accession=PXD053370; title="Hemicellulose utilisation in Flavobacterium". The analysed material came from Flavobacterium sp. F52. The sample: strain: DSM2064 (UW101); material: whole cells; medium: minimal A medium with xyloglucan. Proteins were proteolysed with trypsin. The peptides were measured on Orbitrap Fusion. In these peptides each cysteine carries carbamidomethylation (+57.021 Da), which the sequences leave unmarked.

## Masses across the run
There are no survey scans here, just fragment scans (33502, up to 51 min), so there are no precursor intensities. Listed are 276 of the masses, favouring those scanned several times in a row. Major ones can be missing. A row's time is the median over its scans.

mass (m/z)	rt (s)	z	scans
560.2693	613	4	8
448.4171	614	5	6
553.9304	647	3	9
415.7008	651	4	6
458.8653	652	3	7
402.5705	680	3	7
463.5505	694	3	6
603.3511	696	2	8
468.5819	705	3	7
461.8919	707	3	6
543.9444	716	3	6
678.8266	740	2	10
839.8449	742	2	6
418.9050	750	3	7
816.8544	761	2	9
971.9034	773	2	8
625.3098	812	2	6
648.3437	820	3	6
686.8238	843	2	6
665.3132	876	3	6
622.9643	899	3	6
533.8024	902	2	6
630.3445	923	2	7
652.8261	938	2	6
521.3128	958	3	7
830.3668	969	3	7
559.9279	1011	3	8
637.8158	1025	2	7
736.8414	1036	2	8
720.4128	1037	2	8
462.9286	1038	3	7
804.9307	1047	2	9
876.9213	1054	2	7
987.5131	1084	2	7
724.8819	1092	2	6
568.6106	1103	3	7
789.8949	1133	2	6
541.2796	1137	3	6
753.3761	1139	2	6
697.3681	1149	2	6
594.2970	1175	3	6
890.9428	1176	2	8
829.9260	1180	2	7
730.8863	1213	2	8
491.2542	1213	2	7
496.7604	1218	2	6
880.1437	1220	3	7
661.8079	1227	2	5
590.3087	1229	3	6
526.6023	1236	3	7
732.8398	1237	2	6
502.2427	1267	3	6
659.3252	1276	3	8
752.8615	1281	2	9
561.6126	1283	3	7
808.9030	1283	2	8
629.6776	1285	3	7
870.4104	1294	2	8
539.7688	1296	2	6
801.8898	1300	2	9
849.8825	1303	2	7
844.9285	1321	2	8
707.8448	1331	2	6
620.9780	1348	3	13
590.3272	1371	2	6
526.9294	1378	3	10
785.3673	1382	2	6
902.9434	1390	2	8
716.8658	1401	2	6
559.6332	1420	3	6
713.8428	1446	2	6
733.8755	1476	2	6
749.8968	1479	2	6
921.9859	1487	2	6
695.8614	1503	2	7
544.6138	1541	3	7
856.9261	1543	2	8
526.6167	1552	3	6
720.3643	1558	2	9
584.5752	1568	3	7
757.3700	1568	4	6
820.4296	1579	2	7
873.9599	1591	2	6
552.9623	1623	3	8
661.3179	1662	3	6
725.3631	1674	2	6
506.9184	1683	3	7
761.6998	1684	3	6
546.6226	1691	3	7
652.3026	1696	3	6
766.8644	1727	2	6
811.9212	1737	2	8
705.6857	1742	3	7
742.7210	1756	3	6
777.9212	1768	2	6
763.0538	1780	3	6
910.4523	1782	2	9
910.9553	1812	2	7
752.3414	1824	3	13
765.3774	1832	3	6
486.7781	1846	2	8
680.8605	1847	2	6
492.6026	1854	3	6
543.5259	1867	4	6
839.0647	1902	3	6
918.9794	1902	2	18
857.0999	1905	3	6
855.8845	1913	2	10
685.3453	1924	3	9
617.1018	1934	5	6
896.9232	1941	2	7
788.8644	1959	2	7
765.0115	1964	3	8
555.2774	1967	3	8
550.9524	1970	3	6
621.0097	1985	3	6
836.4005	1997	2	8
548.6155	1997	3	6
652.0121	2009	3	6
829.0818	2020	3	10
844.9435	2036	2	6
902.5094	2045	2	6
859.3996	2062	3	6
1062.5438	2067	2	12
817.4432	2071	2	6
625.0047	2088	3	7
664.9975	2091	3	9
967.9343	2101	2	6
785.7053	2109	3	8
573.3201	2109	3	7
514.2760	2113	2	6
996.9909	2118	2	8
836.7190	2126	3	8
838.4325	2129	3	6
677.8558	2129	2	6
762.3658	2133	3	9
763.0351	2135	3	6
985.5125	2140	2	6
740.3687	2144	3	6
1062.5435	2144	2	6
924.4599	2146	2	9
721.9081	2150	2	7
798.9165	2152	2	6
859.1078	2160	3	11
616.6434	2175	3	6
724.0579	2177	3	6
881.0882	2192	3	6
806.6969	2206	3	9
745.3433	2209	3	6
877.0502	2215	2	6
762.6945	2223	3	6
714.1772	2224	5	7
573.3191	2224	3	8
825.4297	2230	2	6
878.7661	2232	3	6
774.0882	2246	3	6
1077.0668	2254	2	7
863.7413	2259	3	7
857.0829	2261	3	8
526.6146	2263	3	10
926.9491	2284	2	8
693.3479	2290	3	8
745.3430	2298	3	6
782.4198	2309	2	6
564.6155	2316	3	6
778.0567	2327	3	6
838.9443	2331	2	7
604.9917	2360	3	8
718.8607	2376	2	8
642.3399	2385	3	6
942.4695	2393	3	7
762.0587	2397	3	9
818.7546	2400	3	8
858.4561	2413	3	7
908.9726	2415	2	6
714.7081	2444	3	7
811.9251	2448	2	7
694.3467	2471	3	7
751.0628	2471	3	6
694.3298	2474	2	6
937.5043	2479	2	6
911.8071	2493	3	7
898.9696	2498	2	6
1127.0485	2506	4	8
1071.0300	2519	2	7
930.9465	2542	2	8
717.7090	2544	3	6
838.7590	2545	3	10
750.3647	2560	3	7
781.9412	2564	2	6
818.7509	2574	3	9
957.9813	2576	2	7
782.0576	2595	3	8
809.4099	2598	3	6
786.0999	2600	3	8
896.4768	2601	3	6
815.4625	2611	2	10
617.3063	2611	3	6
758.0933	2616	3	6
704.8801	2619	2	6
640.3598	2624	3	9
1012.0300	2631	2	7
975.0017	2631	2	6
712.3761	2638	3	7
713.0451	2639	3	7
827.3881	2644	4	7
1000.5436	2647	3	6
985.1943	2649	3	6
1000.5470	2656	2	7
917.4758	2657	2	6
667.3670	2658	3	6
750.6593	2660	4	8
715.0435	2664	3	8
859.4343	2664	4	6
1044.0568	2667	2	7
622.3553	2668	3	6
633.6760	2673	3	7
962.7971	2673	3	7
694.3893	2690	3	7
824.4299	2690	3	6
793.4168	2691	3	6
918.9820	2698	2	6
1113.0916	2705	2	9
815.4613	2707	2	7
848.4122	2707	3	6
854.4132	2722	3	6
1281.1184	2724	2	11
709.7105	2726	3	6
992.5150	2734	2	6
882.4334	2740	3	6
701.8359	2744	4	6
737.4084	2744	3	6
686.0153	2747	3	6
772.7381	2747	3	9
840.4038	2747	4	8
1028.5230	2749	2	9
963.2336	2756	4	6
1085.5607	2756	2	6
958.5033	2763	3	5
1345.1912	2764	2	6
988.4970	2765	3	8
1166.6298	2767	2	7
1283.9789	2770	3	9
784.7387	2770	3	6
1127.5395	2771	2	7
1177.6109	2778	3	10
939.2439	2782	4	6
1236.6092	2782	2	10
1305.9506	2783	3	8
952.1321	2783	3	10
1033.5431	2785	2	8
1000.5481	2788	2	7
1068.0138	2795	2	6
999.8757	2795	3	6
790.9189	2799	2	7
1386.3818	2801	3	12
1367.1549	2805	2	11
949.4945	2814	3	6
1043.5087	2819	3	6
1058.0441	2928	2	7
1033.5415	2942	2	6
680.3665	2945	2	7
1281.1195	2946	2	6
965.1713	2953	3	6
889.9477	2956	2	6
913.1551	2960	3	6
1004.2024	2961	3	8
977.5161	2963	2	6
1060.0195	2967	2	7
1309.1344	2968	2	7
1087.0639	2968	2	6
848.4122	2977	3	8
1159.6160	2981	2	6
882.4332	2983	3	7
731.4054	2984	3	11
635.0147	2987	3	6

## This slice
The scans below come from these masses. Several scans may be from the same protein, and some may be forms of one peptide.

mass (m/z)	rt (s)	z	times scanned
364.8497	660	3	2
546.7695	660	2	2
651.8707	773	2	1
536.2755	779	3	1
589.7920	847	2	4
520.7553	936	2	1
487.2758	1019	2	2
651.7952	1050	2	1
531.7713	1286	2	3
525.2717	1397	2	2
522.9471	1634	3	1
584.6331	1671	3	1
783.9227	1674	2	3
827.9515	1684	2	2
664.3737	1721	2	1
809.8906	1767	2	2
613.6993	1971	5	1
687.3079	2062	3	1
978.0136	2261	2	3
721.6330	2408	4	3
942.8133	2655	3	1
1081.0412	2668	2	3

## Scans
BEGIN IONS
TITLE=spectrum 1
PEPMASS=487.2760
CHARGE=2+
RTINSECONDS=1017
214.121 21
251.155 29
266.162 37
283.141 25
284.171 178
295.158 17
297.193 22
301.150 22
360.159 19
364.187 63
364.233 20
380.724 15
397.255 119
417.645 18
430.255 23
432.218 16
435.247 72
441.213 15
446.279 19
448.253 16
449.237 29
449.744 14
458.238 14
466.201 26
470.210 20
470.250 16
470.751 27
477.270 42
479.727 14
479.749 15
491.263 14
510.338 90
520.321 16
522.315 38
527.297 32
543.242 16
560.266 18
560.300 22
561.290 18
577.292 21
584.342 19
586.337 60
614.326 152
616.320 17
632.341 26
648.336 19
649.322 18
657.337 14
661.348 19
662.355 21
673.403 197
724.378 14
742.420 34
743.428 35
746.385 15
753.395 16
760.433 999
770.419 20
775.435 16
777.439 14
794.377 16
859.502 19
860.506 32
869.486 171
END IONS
Best hit: NVSYILHK (prob. 0.50); NVSYIIHK (prob. 0.50)
I/L variants: identical fragment masses.
Source protein: Agmatine deiminase (NU08_1985, A0A444VZX3, Flavobacterium anhuiense)
Ions assigned (top candidate): b2 (214.121); y2-H2O (266.162); b3-H2O (283.141); y2 (284.171); b3 (301.150); internal SYI (364.187); internal ILH (364.233); y6^2 (380.724); y3 (397.255); y7^2 (430.255); internal SYIL (477.270); y4 (510.338); internal YILH (527.297); b5-NH3 (560.266); b5 (577.292); y5 (673.403); y6-H2O (742.420); y6 (760.433); y7 (859.502)

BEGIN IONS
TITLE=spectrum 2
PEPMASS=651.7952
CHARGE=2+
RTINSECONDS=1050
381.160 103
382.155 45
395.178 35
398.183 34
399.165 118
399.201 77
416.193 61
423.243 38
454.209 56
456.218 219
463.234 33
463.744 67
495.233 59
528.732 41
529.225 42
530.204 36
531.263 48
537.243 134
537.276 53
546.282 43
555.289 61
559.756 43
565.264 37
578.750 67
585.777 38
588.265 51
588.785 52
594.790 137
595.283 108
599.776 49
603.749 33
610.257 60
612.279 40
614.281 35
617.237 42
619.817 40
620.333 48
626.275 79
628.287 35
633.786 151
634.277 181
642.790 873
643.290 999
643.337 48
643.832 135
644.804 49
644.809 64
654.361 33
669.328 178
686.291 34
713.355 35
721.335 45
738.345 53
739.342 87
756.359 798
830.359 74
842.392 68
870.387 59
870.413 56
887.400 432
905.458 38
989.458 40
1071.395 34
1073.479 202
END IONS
Best hit: QTWMSNVGHDK (prob. 0.99)
Ions assigned: b3-H2O (398.183); b3-NH3 (399.165); y3 (399.201); b3 (416.193); y4 (456.218); y9-NH3^2 (528.732); b4-H2O (529.225); b4-NH3 (530.204); y9^2 (537.243); y5-H2O (537.276); y5 (555.289); b5-NH3 (617.237); parent-H2O^2 (642.790); parent-H2O^2 13C (643.290); y6 (669.328); y7-H2O (738.345); y7 (756.359); y8 (887.400); y9 (1073.479)

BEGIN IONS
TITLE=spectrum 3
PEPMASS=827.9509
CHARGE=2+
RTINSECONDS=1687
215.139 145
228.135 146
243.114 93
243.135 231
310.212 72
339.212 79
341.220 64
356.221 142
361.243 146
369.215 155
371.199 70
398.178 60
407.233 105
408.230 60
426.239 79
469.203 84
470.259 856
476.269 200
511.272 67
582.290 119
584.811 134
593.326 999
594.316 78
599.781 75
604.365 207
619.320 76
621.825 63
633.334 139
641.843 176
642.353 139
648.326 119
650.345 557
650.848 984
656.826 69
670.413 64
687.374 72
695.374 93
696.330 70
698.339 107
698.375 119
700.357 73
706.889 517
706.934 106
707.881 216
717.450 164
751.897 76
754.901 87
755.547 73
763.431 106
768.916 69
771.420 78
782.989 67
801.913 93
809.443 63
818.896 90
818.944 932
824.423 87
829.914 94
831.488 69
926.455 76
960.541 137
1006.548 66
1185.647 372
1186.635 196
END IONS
Best hit: ELINPQENIKDTLK (prob. 0.99)
Source protein: DUF349 domain containing protein (NU08_3842, A0A444VTU9, Flavobacterium anhuiense)
Ions assigned: a2 (215.139); internal IN (228.135); b2 (243.135); internal LIN (341.220); b3 (356.221); y3 (361.243); internal NPQE (469.203); b4 (470.259); y4 (476.269); internal PQENI (582.290); y10-NH3^2 (584.811); y10^2 (593.326); y5 (604.365); y11-NH3^2 (641.843); y11^2 (650.345); b6 (695.374); y12-NH3^2 (698.375); y12^2 (706.889); y6 (717.450); b13^2 (754.901); y13^2 (763.431); parent-H2O^2 (818.944); b7 (824.423); y7 (831.488); y8 (960.541); y10 (1185.647)

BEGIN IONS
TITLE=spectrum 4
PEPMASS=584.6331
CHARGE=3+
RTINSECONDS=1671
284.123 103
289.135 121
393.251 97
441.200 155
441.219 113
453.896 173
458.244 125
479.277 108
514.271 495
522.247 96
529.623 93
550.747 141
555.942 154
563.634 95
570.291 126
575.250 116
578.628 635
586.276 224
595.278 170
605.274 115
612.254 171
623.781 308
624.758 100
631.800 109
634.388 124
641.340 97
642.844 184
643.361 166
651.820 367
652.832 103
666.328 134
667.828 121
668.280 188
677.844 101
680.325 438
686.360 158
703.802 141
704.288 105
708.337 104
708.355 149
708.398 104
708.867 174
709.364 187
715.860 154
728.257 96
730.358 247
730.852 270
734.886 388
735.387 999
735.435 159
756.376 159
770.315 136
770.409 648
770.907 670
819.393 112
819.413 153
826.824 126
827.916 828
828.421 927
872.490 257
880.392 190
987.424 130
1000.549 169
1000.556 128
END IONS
Best hit: PDAPSHFQHTAGLVFK (prob. 0.99)
Source protein: Outer membrane porin F (oprF_1, A0AAC9CZF7, Flavobacterium anhuiense)
Ions assigned: b3 (284.123); y3 (393.251); b10-H2O^2 (550.747); parent-H2O^3 (578.628); b11-H2O^2 (586.276); b11^2 (595.278); b6 (605.274); b12^2 (623.781); y6 (634.388); y11^2 (642.844); y12-NH3^2 (677.844); b13^2 (680.325); y12^2 (686.360); y13^2 (734.886); y7 (735.435); y14^2 (770.409); y14^2 13C (770.907); y15-NH3^2 (819.413); y15^2 (827.916); y15^2 13C (828.421); y8 (872.490); b8 (880.392); y9 (1000.556)

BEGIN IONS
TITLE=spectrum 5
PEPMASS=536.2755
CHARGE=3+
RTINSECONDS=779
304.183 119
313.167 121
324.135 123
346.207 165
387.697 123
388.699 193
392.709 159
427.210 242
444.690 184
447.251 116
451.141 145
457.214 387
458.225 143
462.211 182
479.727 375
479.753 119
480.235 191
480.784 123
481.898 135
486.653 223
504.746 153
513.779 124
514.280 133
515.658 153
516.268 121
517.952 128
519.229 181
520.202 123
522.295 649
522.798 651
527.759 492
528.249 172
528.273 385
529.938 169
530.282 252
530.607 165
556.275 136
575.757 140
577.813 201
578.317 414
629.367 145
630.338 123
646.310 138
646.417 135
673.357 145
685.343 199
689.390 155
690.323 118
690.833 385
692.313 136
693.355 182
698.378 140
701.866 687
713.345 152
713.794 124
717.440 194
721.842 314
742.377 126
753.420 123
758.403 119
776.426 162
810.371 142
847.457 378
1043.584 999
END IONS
Best hit: GFGSSQPVASNKTAAGK (prob. 0.99)
Source protein: Outer membrane porin F (oprF_1, A0AAC9CZF7, Flavobacterium anhuiense)
Ions assigned: y4 (346.207); y5 (447.251); y11-NH3^2 (513.779); y11-NH3^2 13C (514.280); y11^2 (522.295); y11^2 13C (522.798); parent-NH3^3 (530.607); y12-NH3^2 (577.813); y14^2 (673.357); y7 (689.390); y15^2 (701.866); b16-H2O^2 (721.842); y8-H2O (758.403); y8 (776.426); y9 (847.457); y11 (1043.584)

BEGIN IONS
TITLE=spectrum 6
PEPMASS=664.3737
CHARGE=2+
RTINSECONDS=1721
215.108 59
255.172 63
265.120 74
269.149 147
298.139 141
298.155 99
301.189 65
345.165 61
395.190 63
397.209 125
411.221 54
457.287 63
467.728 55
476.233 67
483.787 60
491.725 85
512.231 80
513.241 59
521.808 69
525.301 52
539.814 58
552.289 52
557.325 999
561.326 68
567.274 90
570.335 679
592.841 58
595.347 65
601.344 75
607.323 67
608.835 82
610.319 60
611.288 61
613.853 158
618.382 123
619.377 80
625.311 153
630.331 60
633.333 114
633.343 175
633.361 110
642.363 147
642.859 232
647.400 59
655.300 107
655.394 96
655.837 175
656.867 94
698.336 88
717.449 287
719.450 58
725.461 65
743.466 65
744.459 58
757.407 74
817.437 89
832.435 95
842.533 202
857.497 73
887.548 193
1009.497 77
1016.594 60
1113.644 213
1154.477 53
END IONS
Best hit: (+26)-TSPEAVVELTKK (prob. 0.65)
Source protein: Penicillin-binding protein 1A (mrcA, A0AAC9CZG2, Flavobacterium anhuiense), if the peptide is right
Ions assigned: internal PEA (298.139); internal PEAV (397.209); b5 (512.231); y10^2 (557.325); y5-NH3 (601.344); y5 (618.382); internal PEAVVE (625.311); y6 (717.449); y8 (887.548); y9 (1016.594); y10 (1113.644)

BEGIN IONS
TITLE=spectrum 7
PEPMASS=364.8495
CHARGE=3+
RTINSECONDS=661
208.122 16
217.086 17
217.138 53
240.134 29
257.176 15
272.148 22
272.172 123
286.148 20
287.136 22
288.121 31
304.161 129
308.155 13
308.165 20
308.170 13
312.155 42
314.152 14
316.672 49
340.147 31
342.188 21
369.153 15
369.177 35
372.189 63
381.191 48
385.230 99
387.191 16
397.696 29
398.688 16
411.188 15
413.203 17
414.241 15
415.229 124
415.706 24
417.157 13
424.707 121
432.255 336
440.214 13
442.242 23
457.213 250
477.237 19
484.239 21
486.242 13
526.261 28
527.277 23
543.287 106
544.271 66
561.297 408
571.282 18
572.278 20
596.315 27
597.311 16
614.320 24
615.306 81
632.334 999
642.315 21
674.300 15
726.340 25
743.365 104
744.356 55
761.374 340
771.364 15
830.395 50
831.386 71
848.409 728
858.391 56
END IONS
Best hit: MISEAEKER (prob. 0.99)
Source protein: Penicillin-binding protein 1A (mrcA, A0AAC9CZG2, Flavobacterium anhuiense)
Ions assigned: a2 (217.138); y4-H2O^2 (272.148); y2-H2O (286.148); y2-NH3 (287.136); y2 (304.161); y5-NH3^2 (308.155); b3-H2O (314.152); y5^2 (316.672); y6-H2O^2 (372.189); y6^2 (381.191); y3-H2O (414.241); y3-NH3 (415.229); y7-H2O^2 (415.706); internal SEAE (417.157); y7^2 (424.707); y3 (432.255); y4-H2O (543.287); y4-NH3 (544.271); y4 (561.297); y5-H2O (614.320); y5-NH3 (615.306); y5 (632.334); y6-H2O (743.365); y6-NH3 (744.356); y6 (761.374); b7-H2O (771.364); y7-H2O (830.395); y7-NH3 (831.386); y7 (848.409)

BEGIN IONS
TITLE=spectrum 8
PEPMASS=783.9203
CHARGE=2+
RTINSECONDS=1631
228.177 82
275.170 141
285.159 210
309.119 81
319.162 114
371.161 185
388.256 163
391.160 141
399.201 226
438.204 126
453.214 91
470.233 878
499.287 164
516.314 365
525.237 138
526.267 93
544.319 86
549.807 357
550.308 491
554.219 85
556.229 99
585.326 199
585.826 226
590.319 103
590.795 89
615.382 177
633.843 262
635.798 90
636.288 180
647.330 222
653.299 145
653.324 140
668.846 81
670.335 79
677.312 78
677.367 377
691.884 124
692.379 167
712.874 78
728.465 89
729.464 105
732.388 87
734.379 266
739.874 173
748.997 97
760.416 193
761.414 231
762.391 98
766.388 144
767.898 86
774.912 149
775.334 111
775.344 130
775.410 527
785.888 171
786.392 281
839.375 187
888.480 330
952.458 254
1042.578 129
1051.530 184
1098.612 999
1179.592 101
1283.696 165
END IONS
Best hit: VNSHSQWLVQIQK (prob. 0.99)
Source protein: DUF349 domain containing protein (NU08_3842, A0A444VTU9, Flavobacterium anhuiense)
Ions assigned: y2 (275.170); y3 (388.256); b4 (438.204); y4-NH3 (499.287); y4 (516.314); b5 (525.237); b9^2 (526.267); y5 (615.382); y10^2 (633.843); b6 (653.299); y11-NH3^2 (668.846); y11^2 (677.367); y6 (728.465); y12^2 (734.379); parent-H2O^2 (774.912); parent-NH3^2 (775.410); b7 (839.375); b8 (952.458); b9 (1051.530); b10 (1179.592)
Probable co-eluting peptide: NAVNAPIQGSAADVIK/2 at m/z 784.42, with b5 (470.233); y8 (760.416); y9 (888.480); y11 (1098.612); y13 (1283.696)

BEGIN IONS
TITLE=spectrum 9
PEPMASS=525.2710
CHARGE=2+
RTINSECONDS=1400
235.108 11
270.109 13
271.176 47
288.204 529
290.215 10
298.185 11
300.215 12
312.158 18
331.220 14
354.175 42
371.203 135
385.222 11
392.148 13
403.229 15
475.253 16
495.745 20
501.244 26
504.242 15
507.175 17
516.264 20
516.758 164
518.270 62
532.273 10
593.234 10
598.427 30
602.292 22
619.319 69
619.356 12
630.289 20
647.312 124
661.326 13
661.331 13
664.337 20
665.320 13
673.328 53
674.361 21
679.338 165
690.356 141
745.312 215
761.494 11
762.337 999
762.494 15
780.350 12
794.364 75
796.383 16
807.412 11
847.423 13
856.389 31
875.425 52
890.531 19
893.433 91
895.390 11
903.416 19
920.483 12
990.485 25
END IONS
Best hit: RVDFEDLR (prob. 0.99)
Source protein: Agmatine deiminase (NU08_1985, A0A444VZX3, Flavobacterium anhuiense)
Ions assigned: y2-NH3 (271.176); y2 (288.204); b3-NH3 (354.175); b3 (371.203); y3-H2O (385.222); y3 (403.229); b4-NH3 (501.244); parent-H2O^2 (516.264); parent-NH3^2 (516.758); b4 (518.270); y4 (532.273); a5 (619.319); b5-NH3 (630.289); b5 (647.312); y5-H2O (661.331); y5 (679.338); b6-NH3 (745.312); b6 (762.337); y6 (794.364); a7 (847.423); b7 (875.425); y7 (893.433)

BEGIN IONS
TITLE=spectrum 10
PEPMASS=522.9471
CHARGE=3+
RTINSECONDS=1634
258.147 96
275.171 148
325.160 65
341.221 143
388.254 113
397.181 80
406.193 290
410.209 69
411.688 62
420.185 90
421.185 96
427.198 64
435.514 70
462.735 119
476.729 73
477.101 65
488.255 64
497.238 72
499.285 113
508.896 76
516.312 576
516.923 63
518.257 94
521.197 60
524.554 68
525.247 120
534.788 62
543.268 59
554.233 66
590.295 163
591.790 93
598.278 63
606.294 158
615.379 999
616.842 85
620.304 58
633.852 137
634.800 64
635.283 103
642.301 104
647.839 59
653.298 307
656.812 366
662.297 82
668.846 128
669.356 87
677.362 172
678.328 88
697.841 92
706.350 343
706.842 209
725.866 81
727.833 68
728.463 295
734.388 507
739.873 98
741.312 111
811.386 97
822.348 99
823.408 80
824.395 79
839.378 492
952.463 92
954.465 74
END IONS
Same neutral mass as scan 8, at another charge and at about the same time. Recurring here: scan 8's y2, y3, y4, y5, y6, y10^2, y11^2 and y12^2.
Best hit: VNSHSQWLVQIQK (prob. 0.99)
Source protein: DUF349 domain containing protein (NU08_3842, A0A444VTU9, Flavobacterium anhuiense)
Ions assigned: y2-NH3 (258.147); y2 (275.171); y3 (388.254); b4-NH3 (421.185); b8^2 (476.729); y4-NH3 (499.285); y4 (516.312); b5 (525.247); b10^2 (590.295); y5 (615.379); y10^2 (633.852); b6-H2O (635.283); b6 (653.298); y11-NH3^2 (668.846); y11^2 (677.362); y12-NH3^2 (725.866); y6 (728.463); y12^2 (734.388); a7 (811.386); b7-NH3 (822.348); b7 (839.378); b8 (952.463)

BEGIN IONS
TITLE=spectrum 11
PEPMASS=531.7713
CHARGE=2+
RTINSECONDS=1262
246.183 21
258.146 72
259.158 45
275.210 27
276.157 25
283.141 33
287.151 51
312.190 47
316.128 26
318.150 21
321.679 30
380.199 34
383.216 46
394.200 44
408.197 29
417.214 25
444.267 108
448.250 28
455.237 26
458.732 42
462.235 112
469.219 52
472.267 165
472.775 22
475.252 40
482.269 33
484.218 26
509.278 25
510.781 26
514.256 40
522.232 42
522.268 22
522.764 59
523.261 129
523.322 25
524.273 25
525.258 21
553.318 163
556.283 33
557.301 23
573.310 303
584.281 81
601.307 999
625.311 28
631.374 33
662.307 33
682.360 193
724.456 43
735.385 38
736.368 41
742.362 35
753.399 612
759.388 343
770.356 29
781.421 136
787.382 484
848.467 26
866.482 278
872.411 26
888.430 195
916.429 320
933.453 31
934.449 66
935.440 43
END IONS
Best hit: RFPAEWEK (prob. 0.99)
Source protein: Agmatine deiminase (NU08_1985, A0A444VZX3, Flavobacterium anhuiense)
Ions assigned: y2-H2O (258.146); y2 (276.157); b2-NH3 (287.151); internal EW (316.128); b3-H2O (383.216); b6^2 (394.200); b4-NH3 (455.237); y3 (462.235); b4 (472.267); internal PAEW (484.218); parent-H2O^2 (522.764); parent-NH3^2 (523.261); a5 (573.310); b5-NH3 (584.281); b5 (601.307); y5 (662.307); a6 (759.388); b6-NH3 (770.356); b6 (787.382); y7-H2O (888.430); b7 (916.429)

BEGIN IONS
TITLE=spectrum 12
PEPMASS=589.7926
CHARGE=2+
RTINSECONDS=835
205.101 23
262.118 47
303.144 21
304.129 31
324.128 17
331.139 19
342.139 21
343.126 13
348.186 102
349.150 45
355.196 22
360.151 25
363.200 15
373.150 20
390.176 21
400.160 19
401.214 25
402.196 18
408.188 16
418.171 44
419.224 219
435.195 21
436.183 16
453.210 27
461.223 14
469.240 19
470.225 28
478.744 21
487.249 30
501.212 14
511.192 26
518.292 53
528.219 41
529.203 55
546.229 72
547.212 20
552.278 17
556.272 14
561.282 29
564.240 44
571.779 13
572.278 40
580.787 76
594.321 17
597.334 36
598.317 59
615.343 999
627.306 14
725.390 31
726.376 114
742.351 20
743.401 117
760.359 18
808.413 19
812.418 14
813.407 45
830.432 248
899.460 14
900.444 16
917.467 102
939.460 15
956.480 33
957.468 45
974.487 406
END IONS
Compared with scan 5, the neutral mass is about 428.23 Da lighter. Shifted by that mass: that scan's y8 to 348.186 (y3 here), y9 to 419.224 (y4 here), y11 to 615.343 (y6 here).
Best hit: GFGSSQPVASNK (prob. 0.99)
Source protein: Outer membrane porin F (oprF_1, A0AAC9CZF7, Flavobacterium anhuiense)
Ions assigned: b3 (262.118); b4-H2O (331.139); y3 (348.186); b4 (349.150); internal PVAS (355.196); internal GSSQ (360.151); y7-H2O^2 (363.200); y4-H2O (401.214); y4-NH3 (402.196); a5 (408.188); b5-H2O (418.171); y4 (419.224); b5 (436.183); internal PVASN (469.240); y10-H2O^2 (478.744); y5 (518.292); b6-H2O (546.229); b6-NH3 (547.212); y11-H2O^2 (552.278); y11^2 (561.282); b6 (564.240); parent-H2O^2 (580.787); y6-H2O (597.334); y6-NH3 (598.317); y6 (615.343); y7-H2O (725.390); y7-NH3 (726.376); b8-H2O (742.351); y7 (743.401); b8 (760.359); y8-H2O (812.418); y8-NH3 (813.407); y8 (830.432); y9-H2O (899.460); y9-NH3 (900.444); y9 (917.467); y10-H2O (956.480); y10-NH3 (957.468); y10 (974.487)

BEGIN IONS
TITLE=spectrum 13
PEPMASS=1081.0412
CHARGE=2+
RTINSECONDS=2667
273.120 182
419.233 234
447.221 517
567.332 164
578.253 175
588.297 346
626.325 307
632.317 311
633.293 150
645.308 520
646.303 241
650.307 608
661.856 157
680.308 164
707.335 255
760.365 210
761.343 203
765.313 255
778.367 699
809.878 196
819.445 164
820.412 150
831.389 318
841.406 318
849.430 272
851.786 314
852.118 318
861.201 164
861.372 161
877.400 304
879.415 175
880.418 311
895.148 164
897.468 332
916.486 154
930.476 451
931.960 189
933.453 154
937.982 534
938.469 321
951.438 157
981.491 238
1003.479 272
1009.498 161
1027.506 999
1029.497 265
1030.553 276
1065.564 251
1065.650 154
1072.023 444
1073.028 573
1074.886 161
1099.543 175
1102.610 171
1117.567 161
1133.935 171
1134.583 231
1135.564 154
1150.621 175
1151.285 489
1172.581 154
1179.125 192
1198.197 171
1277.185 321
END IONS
Best hit: SLTYGQGATAALPVWGYFMK (prob. 0.90)
Source protein: Penicillin-binding protein 1A (mrcA, A0AAC9CZG2, Flavobacterium anhuiense)
Ions assigned: b4-H2O (447.221); b6-NH3 (633.293); y5 (645.308); b6 (650.307); b7 (707.335); b8-H2O (760.365); b8-NH3 (761.343); b8 (778.367); y15^2 (820.412); y6 (831.389); b9 (879.415); y17^2 (930.476); b11-H2O (1003.479); y8 (1027.506); parent-H2O^2 (1072.023); b12-NH3 (1117.567); b12 (1134.583)

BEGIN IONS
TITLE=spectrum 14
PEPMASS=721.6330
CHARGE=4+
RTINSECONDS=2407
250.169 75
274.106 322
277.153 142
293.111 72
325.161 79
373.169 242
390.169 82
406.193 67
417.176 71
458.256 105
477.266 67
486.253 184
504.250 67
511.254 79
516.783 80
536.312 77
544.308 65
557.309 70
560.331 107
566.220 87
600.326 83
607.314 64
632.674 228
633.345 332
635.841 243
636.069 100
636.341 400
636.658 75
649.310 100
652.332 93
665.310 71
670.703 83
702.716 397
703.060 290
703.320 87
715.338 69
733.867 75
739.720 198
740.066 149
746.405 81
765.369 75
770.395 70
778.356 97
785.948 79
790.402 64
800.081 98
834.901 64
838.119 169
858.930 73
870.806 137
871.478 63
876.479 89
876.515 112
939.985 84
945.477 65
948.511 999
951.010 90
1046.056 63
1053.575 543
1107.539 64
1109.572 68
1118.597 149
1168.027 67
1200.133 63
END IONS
Best hit: SGEVIYEPIPESHDVLNKDIAFAVIK (prob. 0.90)
Source protein: Penicillin-binding protein 1A (mrcA, A0AAC9CZG2, Flavobacterium anhuiense)
Ions assigned: b3 (274.106); internal IY (277.153); internal YE (293.111); b4 (373.169); internal IYE (406.193); a5 (458.256); b5 (486.253); y15^3 (557.309); internal PESHD (566.220); y16^3 (600.326); y17^3 (632.674); b6 (649.310); y19^3 (702.716); b7 (778.356); y21^3 (800.081); y23^3 (870.806); y8 (876.515); y17-NH3^2 (939.985); y17^2 (948.511); y19^2 (1053.575); y20-NH3^2 (1109.572)

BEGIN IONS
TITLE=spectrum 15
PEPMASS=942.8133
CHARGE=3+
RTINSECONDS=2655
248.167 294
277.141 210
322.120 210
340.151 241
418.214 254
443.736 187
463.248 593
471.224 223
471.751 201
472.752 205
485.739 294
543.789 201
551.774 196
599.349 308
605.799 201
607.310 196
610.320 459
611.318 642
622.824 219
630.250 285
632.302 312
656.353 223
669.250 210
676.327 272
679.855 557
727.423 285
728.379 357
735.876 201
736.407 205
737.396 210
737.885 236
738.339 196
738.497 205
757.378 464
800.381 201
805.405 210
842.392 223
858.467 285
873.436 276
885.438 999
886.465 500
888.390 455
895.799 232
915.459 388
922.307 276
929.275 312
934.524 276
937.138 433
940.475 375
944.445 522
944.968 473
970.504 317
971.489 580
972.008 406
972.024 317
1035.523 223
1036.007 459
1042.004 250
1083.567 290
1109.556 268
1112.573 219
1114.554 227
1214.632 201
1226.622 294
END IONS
Best hit: KIEEVQNEIFQLENNIQFFTNTK (prob. 0.99)
Source protein: DUF349 domain containing protein (NU08_3842, A0A444VTU9, Flavobacterium anhuiense)
Ions assigned: y4 (463.248); b8^2 (485.739); b5 (599.349); b10-NH3^2 (607.310); y5 (610.320); b11^2 (679.855); b12^2 (736.407); y6 (757.378); y7 (885.438); parent-NH3^3 (937.138); b16^2 (971.489); b17^2 (1035.523); y17-NH3^2 (1042.004); b9 (1083.567); y9 (1112.573); y18^2 (1114.554); y10 (1226.622)

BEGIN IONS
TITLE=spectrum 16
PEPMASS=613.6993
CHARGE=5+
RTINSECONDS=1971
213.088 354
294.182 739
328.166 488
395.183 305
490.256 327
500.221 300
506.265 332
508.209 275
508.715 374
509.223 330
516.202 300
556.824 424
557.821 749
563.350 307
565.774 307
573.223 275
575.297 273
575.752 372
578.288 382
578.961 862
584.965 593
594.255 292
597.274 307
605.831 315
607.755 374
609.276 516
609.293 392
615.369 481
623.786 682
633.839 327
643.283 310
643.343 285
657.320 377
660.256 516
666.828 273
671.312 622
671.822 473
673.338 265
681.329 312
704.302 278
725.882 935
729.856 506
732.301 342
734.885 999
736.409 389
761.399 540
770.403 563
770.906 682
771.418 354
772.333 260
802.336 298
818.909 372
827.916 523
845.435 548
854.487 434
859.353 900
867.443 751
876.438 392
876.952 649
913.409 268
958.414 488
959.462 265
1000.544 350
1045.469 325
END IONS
Relative to scan 4, this peptide measures about 1312.58 Da heavier. The peaks in common include scan 4's y9, y13^2, y14^2 and y15^2.
Best hit: WAVSGDRQDAAGVPDAPSHFQHTAGLVFK (prob. 0.90)
Source protein: Outer membrane porin F (oprF_1, A0AAC9CZF7, Flavobacterium anhuiense)
Ions assigned: y2 (294.182); y13^3 (490.256); internal SHFQ (500.221); y5 (563.350); internal PSHFQ (597.274); y11-H2O^2 (633.839); b13^2 (657.320); y13-H2O^2 (725.882); y13^2 (734.885); y14-H2O^2 (761.399); y14^2 (770.403); y14^2 13C (770.906); y15-H2O^2 (818.909); y15^2 (827.916); y8-H2O (854.487); y16-H2O^2 (867.443); y16^2 (876.438); b19^2 (959.462); y9 (1000.544)

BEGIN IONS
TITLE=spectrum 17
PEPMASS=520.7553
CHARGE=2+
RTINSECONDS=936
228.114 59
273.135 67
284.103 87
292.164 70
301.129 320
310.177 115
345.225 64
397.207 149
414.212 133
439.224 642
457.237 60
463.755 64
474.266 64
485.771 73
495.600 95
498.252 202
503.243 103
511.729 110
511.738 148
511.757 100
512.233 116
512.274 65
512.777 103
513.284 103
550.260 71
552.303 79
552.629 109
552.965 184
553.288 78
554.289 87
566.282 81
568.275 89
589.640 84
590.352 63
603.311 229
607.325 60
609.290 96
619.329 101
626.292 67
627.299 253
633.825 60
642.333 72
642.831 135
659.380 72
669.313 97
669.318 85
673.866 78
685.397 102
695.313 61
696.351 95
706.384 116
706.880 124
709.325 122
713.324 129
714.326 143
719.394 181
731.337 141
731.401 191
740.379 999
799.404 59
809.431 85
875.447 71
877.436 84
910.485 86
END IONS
Best hit: YHLETSYK (prob. 0.99)
Source protein: Alkylhydroperoxidase (NU08_3022, A0A444VVT1, Flavobacterium anhuiense)
Ions assigned: a2 (273.135); y2-H2O (292.164); b2 (301.129); y2 (310.177); y3 (397.207); b3 (414.212); y7^2 (439.224); y4 (498.252); parent-H2O^2 (511.757); parent-NH3^2 (512.233); y5-H2O (609.290); b5-H2O (626.292); y5 (627.299); b6-H2O (713.324); b6 (731.337); y6 (740.379); y7 (877.436)

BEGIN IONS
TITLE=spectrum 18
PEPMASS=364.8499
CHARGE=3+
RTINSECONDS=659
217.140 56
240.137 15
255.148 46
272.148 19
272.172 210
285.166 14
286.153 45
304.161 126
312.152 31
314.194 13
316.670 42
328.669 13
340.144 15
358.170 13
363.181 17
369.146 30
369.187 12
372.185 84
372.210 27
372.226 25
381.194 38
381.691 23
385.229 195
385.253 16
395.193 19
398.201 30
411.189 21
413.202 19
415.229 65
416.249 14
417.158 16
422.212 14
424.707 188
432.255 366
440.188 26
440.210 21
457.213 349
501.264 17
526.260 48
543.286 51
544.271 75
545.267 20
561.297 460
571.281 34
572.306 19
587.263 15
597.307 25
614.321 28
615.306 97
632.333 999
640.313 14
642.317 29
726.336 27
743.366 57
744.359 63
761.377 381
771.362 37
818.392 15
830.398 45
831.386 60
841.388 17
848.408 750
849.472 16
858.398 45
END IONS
Same precursor as scan 7 and at about the same time. Recurring here: scan 7's y3, y4, y5, y5^2, y6, y6^2, y7 and y7^2.
Best hit: MISEAEKER (prob. 0.99)
Source protein: Penicillin-binding protein 1A (mrcA, A0AAC9CZG2, Flavobacterium anhuiense)
Ions assigned: y4-H2O^2 (272.148); y2-H2O (286.153); y2 (304.161); y5^2 (316.670); y6-H2O^2 (372.185); y6^2 (381.194); b7^2 (395.193); y3-NH3 (415.229); internal SEAE (417.158); y7^2 (424.707); y3 (432.255); y4-H2O (543.286); y4-NH3 (544.271); y4 (561.297); y5-H2O (614.321); y5-NH3 (615.306); y5 (632.333); y6-H2O (743.366); y6 (761.377); b7-H2O (771.362); y7-H2O (830.398); y7-NH3 (831.386); y7 (848.408)

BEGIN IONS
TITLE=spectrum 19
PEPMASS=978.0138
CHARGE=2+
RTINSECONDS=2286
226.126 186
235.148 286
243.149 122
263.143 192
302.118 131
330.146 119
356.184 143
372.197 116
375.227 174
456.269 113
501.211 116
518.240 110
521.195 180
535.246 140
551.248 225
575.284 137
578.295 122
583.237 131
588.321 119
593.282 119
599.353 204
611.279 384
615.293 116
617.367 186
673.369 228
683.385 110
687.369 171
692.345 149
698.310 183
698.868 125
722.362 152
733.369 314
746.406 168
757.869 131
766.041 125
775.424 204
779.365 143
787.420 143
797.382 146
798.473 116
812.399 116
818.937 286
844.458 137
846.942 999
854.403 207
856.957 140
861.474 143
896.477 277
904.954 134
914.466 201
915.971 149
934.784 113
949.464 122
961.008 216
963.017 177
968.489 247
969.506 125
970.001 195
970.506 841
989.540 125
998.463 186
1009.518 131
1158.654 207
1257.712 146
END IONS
Best hit: YVGSGFSVGLQGSVNKIDK (prob. 0.99)
Source protein: Outer membrane porin F (oprF_1, A0AAC9CZF7, Flavobacterium anhuiense)
Ions assigned: a2 (235.148); b2 (263.143); y3 (375.227); b6-H2O (593.282); y5-H2O (599.353); b6 (611.279); y5 (617.367); b7 (698.310); y14^2 (746.406); b8-H2O (779.365); b8 (797.382); y17^2 (846.942); b9 (854.403); y18^2 (896.477); b18^2 (904.954); b10-H2O (949.464); parent-NH3^2 (969.506); parent-NH3^2 13C (970.001); y11 (1158.654); y12 (1257.712)

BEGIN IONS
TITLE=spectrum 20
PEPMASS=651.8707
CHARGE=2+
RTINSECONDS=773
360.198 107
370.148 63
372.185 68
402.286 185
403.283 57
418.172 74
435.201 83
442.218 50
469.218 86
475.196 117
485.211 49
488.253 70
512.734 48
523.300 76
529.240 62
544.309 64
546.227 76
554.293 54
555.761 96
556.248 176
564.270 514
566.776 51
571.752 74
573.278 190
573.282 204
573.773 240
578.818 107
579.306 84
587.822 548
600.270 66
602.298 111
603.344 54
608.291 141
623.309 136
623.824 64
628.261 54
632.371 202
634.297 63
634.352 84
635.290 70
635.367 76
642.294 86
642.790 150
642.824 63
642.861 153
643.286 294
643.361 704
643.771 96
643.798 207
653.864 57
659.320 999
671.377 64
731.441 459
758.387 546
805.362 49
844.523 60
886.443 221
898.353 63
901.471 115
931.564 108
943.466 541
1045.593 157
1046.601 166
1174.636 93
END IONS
Best hit: KENSIVTEVRK (prob. 0.99)
Source protein: DUF349 domain containing protein (NU08_3842, A0A444VTU9, Flavobacterium anhuiense)
Ions assigned: b3 (372.185); y3 (402.286); y9^2 (523.300); b5-H2O (554.293); b10^2 (578.818); y10-NH3^2 (579.306); y10^2 (587.822); y5 (632.371); parent-H2O^2 (642.861); parent-NH3^2 (643.361); b6 (671.377); y6 (731.441); y7 (844.523); b8 (901.471); y8 (931.564); y9 (1045.593); y9 13C (1046.601); y10 (1174.636)

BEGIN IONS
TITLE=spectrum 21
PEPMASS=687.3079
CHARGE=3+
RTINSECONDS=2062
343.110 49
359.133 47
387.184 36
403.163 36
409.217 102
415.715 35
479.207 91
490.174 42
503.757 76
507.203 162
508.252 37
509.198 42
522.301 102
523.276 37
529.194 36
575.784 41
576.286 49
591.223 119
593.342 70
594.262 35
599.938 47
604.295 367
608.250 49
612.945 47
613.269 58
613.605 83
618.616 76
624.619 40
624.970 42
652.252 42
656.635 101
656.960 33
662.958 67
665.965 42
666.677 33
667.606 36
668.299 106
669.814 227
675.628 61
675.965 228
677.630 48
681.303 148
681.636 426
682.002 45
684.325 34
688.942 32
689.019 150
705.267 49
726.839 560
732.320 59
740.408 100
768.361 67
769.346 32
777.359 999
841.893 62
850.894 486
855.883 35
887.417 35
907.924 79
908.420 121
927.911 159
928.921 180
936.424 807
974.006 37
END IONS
Best hit: GMGNFTNMGGSHEFAIAYR (prob. 0.99)
Ions assigned: b4-NH3 (343.110); y3 (409.217); a5 (479.207); b5-NH3 (490.174); y8^2 (503.757); b5 (507.203); y4 (522.301); y10^2 (575.784); y10^2 13C (576.286); b6-NH3 (591.223); y5 (593.342); y11^2 (604.295); b6 (608.250); y17^3 (624.619); y18^3 (668.299); y12^2 (669.814); parent-H2O^3 (681.303); parent-NH3^3 (681.636); b7-NH3 (705.267); y13^2 (726.839); y6 (740.408); y14-H2O^2 (768.361); y14^2 (777.359); y15-H2O^2 (841.893); y15^2 (850.894); y16^2 (907.924); y16^2 13C (908.420); y17-NH3^2 (927.911); y17^2 (936.424)

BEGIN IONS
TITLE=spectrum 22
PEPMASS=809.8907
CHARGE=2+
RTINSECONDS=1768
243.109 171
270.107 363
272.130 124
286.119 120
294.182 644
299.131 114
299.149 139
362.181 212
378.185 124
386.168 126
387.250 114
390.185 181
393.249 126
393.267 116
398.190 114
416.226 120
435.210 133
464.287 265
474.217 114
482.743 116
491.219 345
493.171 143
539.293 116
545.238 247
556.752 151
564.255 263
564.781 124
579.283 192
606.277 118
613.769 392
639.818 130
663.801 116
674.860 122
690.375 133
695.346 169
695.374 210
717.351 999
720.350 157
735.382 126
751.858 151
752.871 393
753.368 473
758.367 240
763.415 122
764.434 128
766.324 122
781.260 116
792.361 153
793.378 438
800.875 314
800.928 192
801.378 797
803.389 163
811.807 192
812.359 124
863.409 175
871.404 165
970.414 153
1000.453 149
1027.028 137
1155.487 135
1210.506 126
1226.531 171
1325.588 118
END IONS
Best hit: NAGFTKEDYEAVFK (prob. 0.99)
Source protein: Agmatine deiminase (NU08_1985, A0A444VZX3, Flavobacterium anhuiense)
Ions assigned: b3 (243.109); y2 (294.182); a4 (362.181); b4 (390.185); y3 (393.249); y4 (464.287); internal TKED (474.217); b5 (491.219); y9^2 (564.781); b11^2 (613.769); y12^2 (717.351); y13^2 (752.871); y13^2 13C (753.368); parent-H2O^2 (800.875); parent-NH3^2 (801.378); y7 (871.404); y8 (1000.453); b10 (1155.487); b11 (1226.531); b12 (1325.588)

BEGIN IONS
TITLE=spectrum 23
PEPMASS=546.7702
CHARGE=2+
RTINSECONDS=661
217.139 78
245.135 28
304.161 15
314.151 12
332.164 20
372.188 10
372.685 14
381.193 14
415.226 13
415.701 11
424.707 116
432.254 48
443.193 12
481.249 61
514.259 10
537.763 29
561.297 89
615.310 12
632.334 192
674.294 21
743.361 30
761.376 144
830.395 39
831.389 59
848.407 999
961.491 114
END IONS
The same neutral mass as scan 7, in a different charge state and at about the same time. The peaks in common include that scan's y2, y3, y4, y5, y6, y6^2, y7 and y7^2.
Best hit: MISEAEKER (prob. 0.99)
Source protein: Penicillin-binding protein 1A (mrcA, A0AAC9CZG2, Flavobacterium anhuiense)
Ions assigned: a2 (217.139); y2 (304.161); b3-H2O (314.151); b3 (332.164); y6-H2O^2 (372.188); y6^2 (381.193); y3-NH3 (415.226); y7-H2O^2 (415.701); y7^2 (424.707); y3 (432.254); b4-H2O (443.193); y8^2 (481.249); parent-H2O^2 (537.763); y4 (561.297); y5-NH3 (615.310); y5 (632.334); y6-H2O (743.361); y6 (761.376); y7-H2O (830.395); y7 (848.407); y8 (961.491)

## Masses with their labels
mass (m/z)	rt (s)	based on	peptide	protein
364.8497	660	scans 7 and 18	MISEAEKER	mrcA
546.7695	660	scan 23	MISEAEKER	mrcA
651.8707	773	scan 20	KENSIVTEVRK	DUF349 domain containing protein (A0A444VTU9)
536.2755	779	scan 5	GFGSSQPVASNKTAAGK	Outer membrane porin F (A0AAC9CZF7)
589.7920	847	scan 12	GFGSSQPVASNK	Outer membrane porin F (A0AAC9CZF7)
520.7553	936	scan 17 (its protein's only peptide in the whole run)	YHLETSYK	Alkylhydroperoxidase (A0A444VVT1) (rests on one peptide)
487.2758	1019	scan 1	NVSYILHK (I or L uncertain)	Agmatine deiminase (A0A444VZX3)
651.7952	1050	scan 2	QTWMSNVGHDK	-
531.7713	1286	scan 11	RFPAEWEK	Agmatine deiminase (A0A444VZX3)
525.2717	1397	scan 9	RVDFEDLR	Agmatine deiminase (A0A444VZX3)
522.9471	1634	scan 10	VNSHSQWLVQIQK	DUF349 domain containing protein (A0A444VTU9)
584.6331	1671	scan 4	PDAPSHFQHTAGLVFK	Outer membrane porin F (A0AAC9CZF7)
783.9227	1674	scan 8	VNSHSQWLVQIQK	DUF349 domain containing protein (A0A444VTU9)
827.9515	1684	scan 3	ELINPQENIKDTLK	DUF349 domain containing protein (A0A444VTU9)
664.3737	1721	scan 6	(+26)-TSPEAVVELTKK (uncertain)	mrcA, if the peptide is right
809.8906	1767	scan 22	NAGFTKEDYEAVFK	Agmatine deiminase (A0A444VZX3)
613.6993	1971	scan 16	WAVSGDRQDAAGVPDAPSHFQHTAGLVFK	Outer membrane porin F (A0AAC9CZF7)
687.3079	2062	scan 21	GMGNFTNMGGSHEFAIAYR	-
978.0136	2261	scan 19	YVGSGFSVGLQGSVNKIDK	Outer membrane porin F (A0AAC9CZF7)
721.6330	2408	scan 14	SGEVIYEPIPESHDVLNKDIAFAVIK	mrcA
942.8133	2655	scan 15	KIEEVQNEIFQLENNIQFFTNTK	DUF349 domain containing protein (A0A444VTU9)
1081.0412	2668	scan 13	SLTYGQGATAALPVWGYFMK	mrcA

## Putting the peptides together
- Scans 1, 9, 11 and 22: 4 peptides of Agmatine deiminase (NU08_1985, A0A444VZX3, Flavobacterium anhuiense). These scans cover residues 7-14, 79-86, 181-194 and 274-281 of its 346 residues.
- Scans 3, 8, 10, 15 and 20: 4 peptides of DUF349 domain containing protein (NU08_3842, A0A444VTU9, Flavobacterium anhuiense). These scans cover residues 196-209, 358-370, 598-620 and 624-634 of its 659 residues.
- Scans 4, 5, 12, 16 and 19: 5 peptides of Outer membrane porin F (oprF_1, A0AAC9CZF7, Flavobacterium anhuiense). These scans cover residues 78-96, 187-215 and 452-468 of its 487 residues.
- Scans 7, 13, 14, 18 and 23: 3 peptides of Penicillin-binding protein 1A (mrcA, A0AAC9CZG2, Flavobacterium anhuiense). These scans cover residues 248-256, 597-622 and 698-717 of its 766 residues. Scan 6 may belong here too.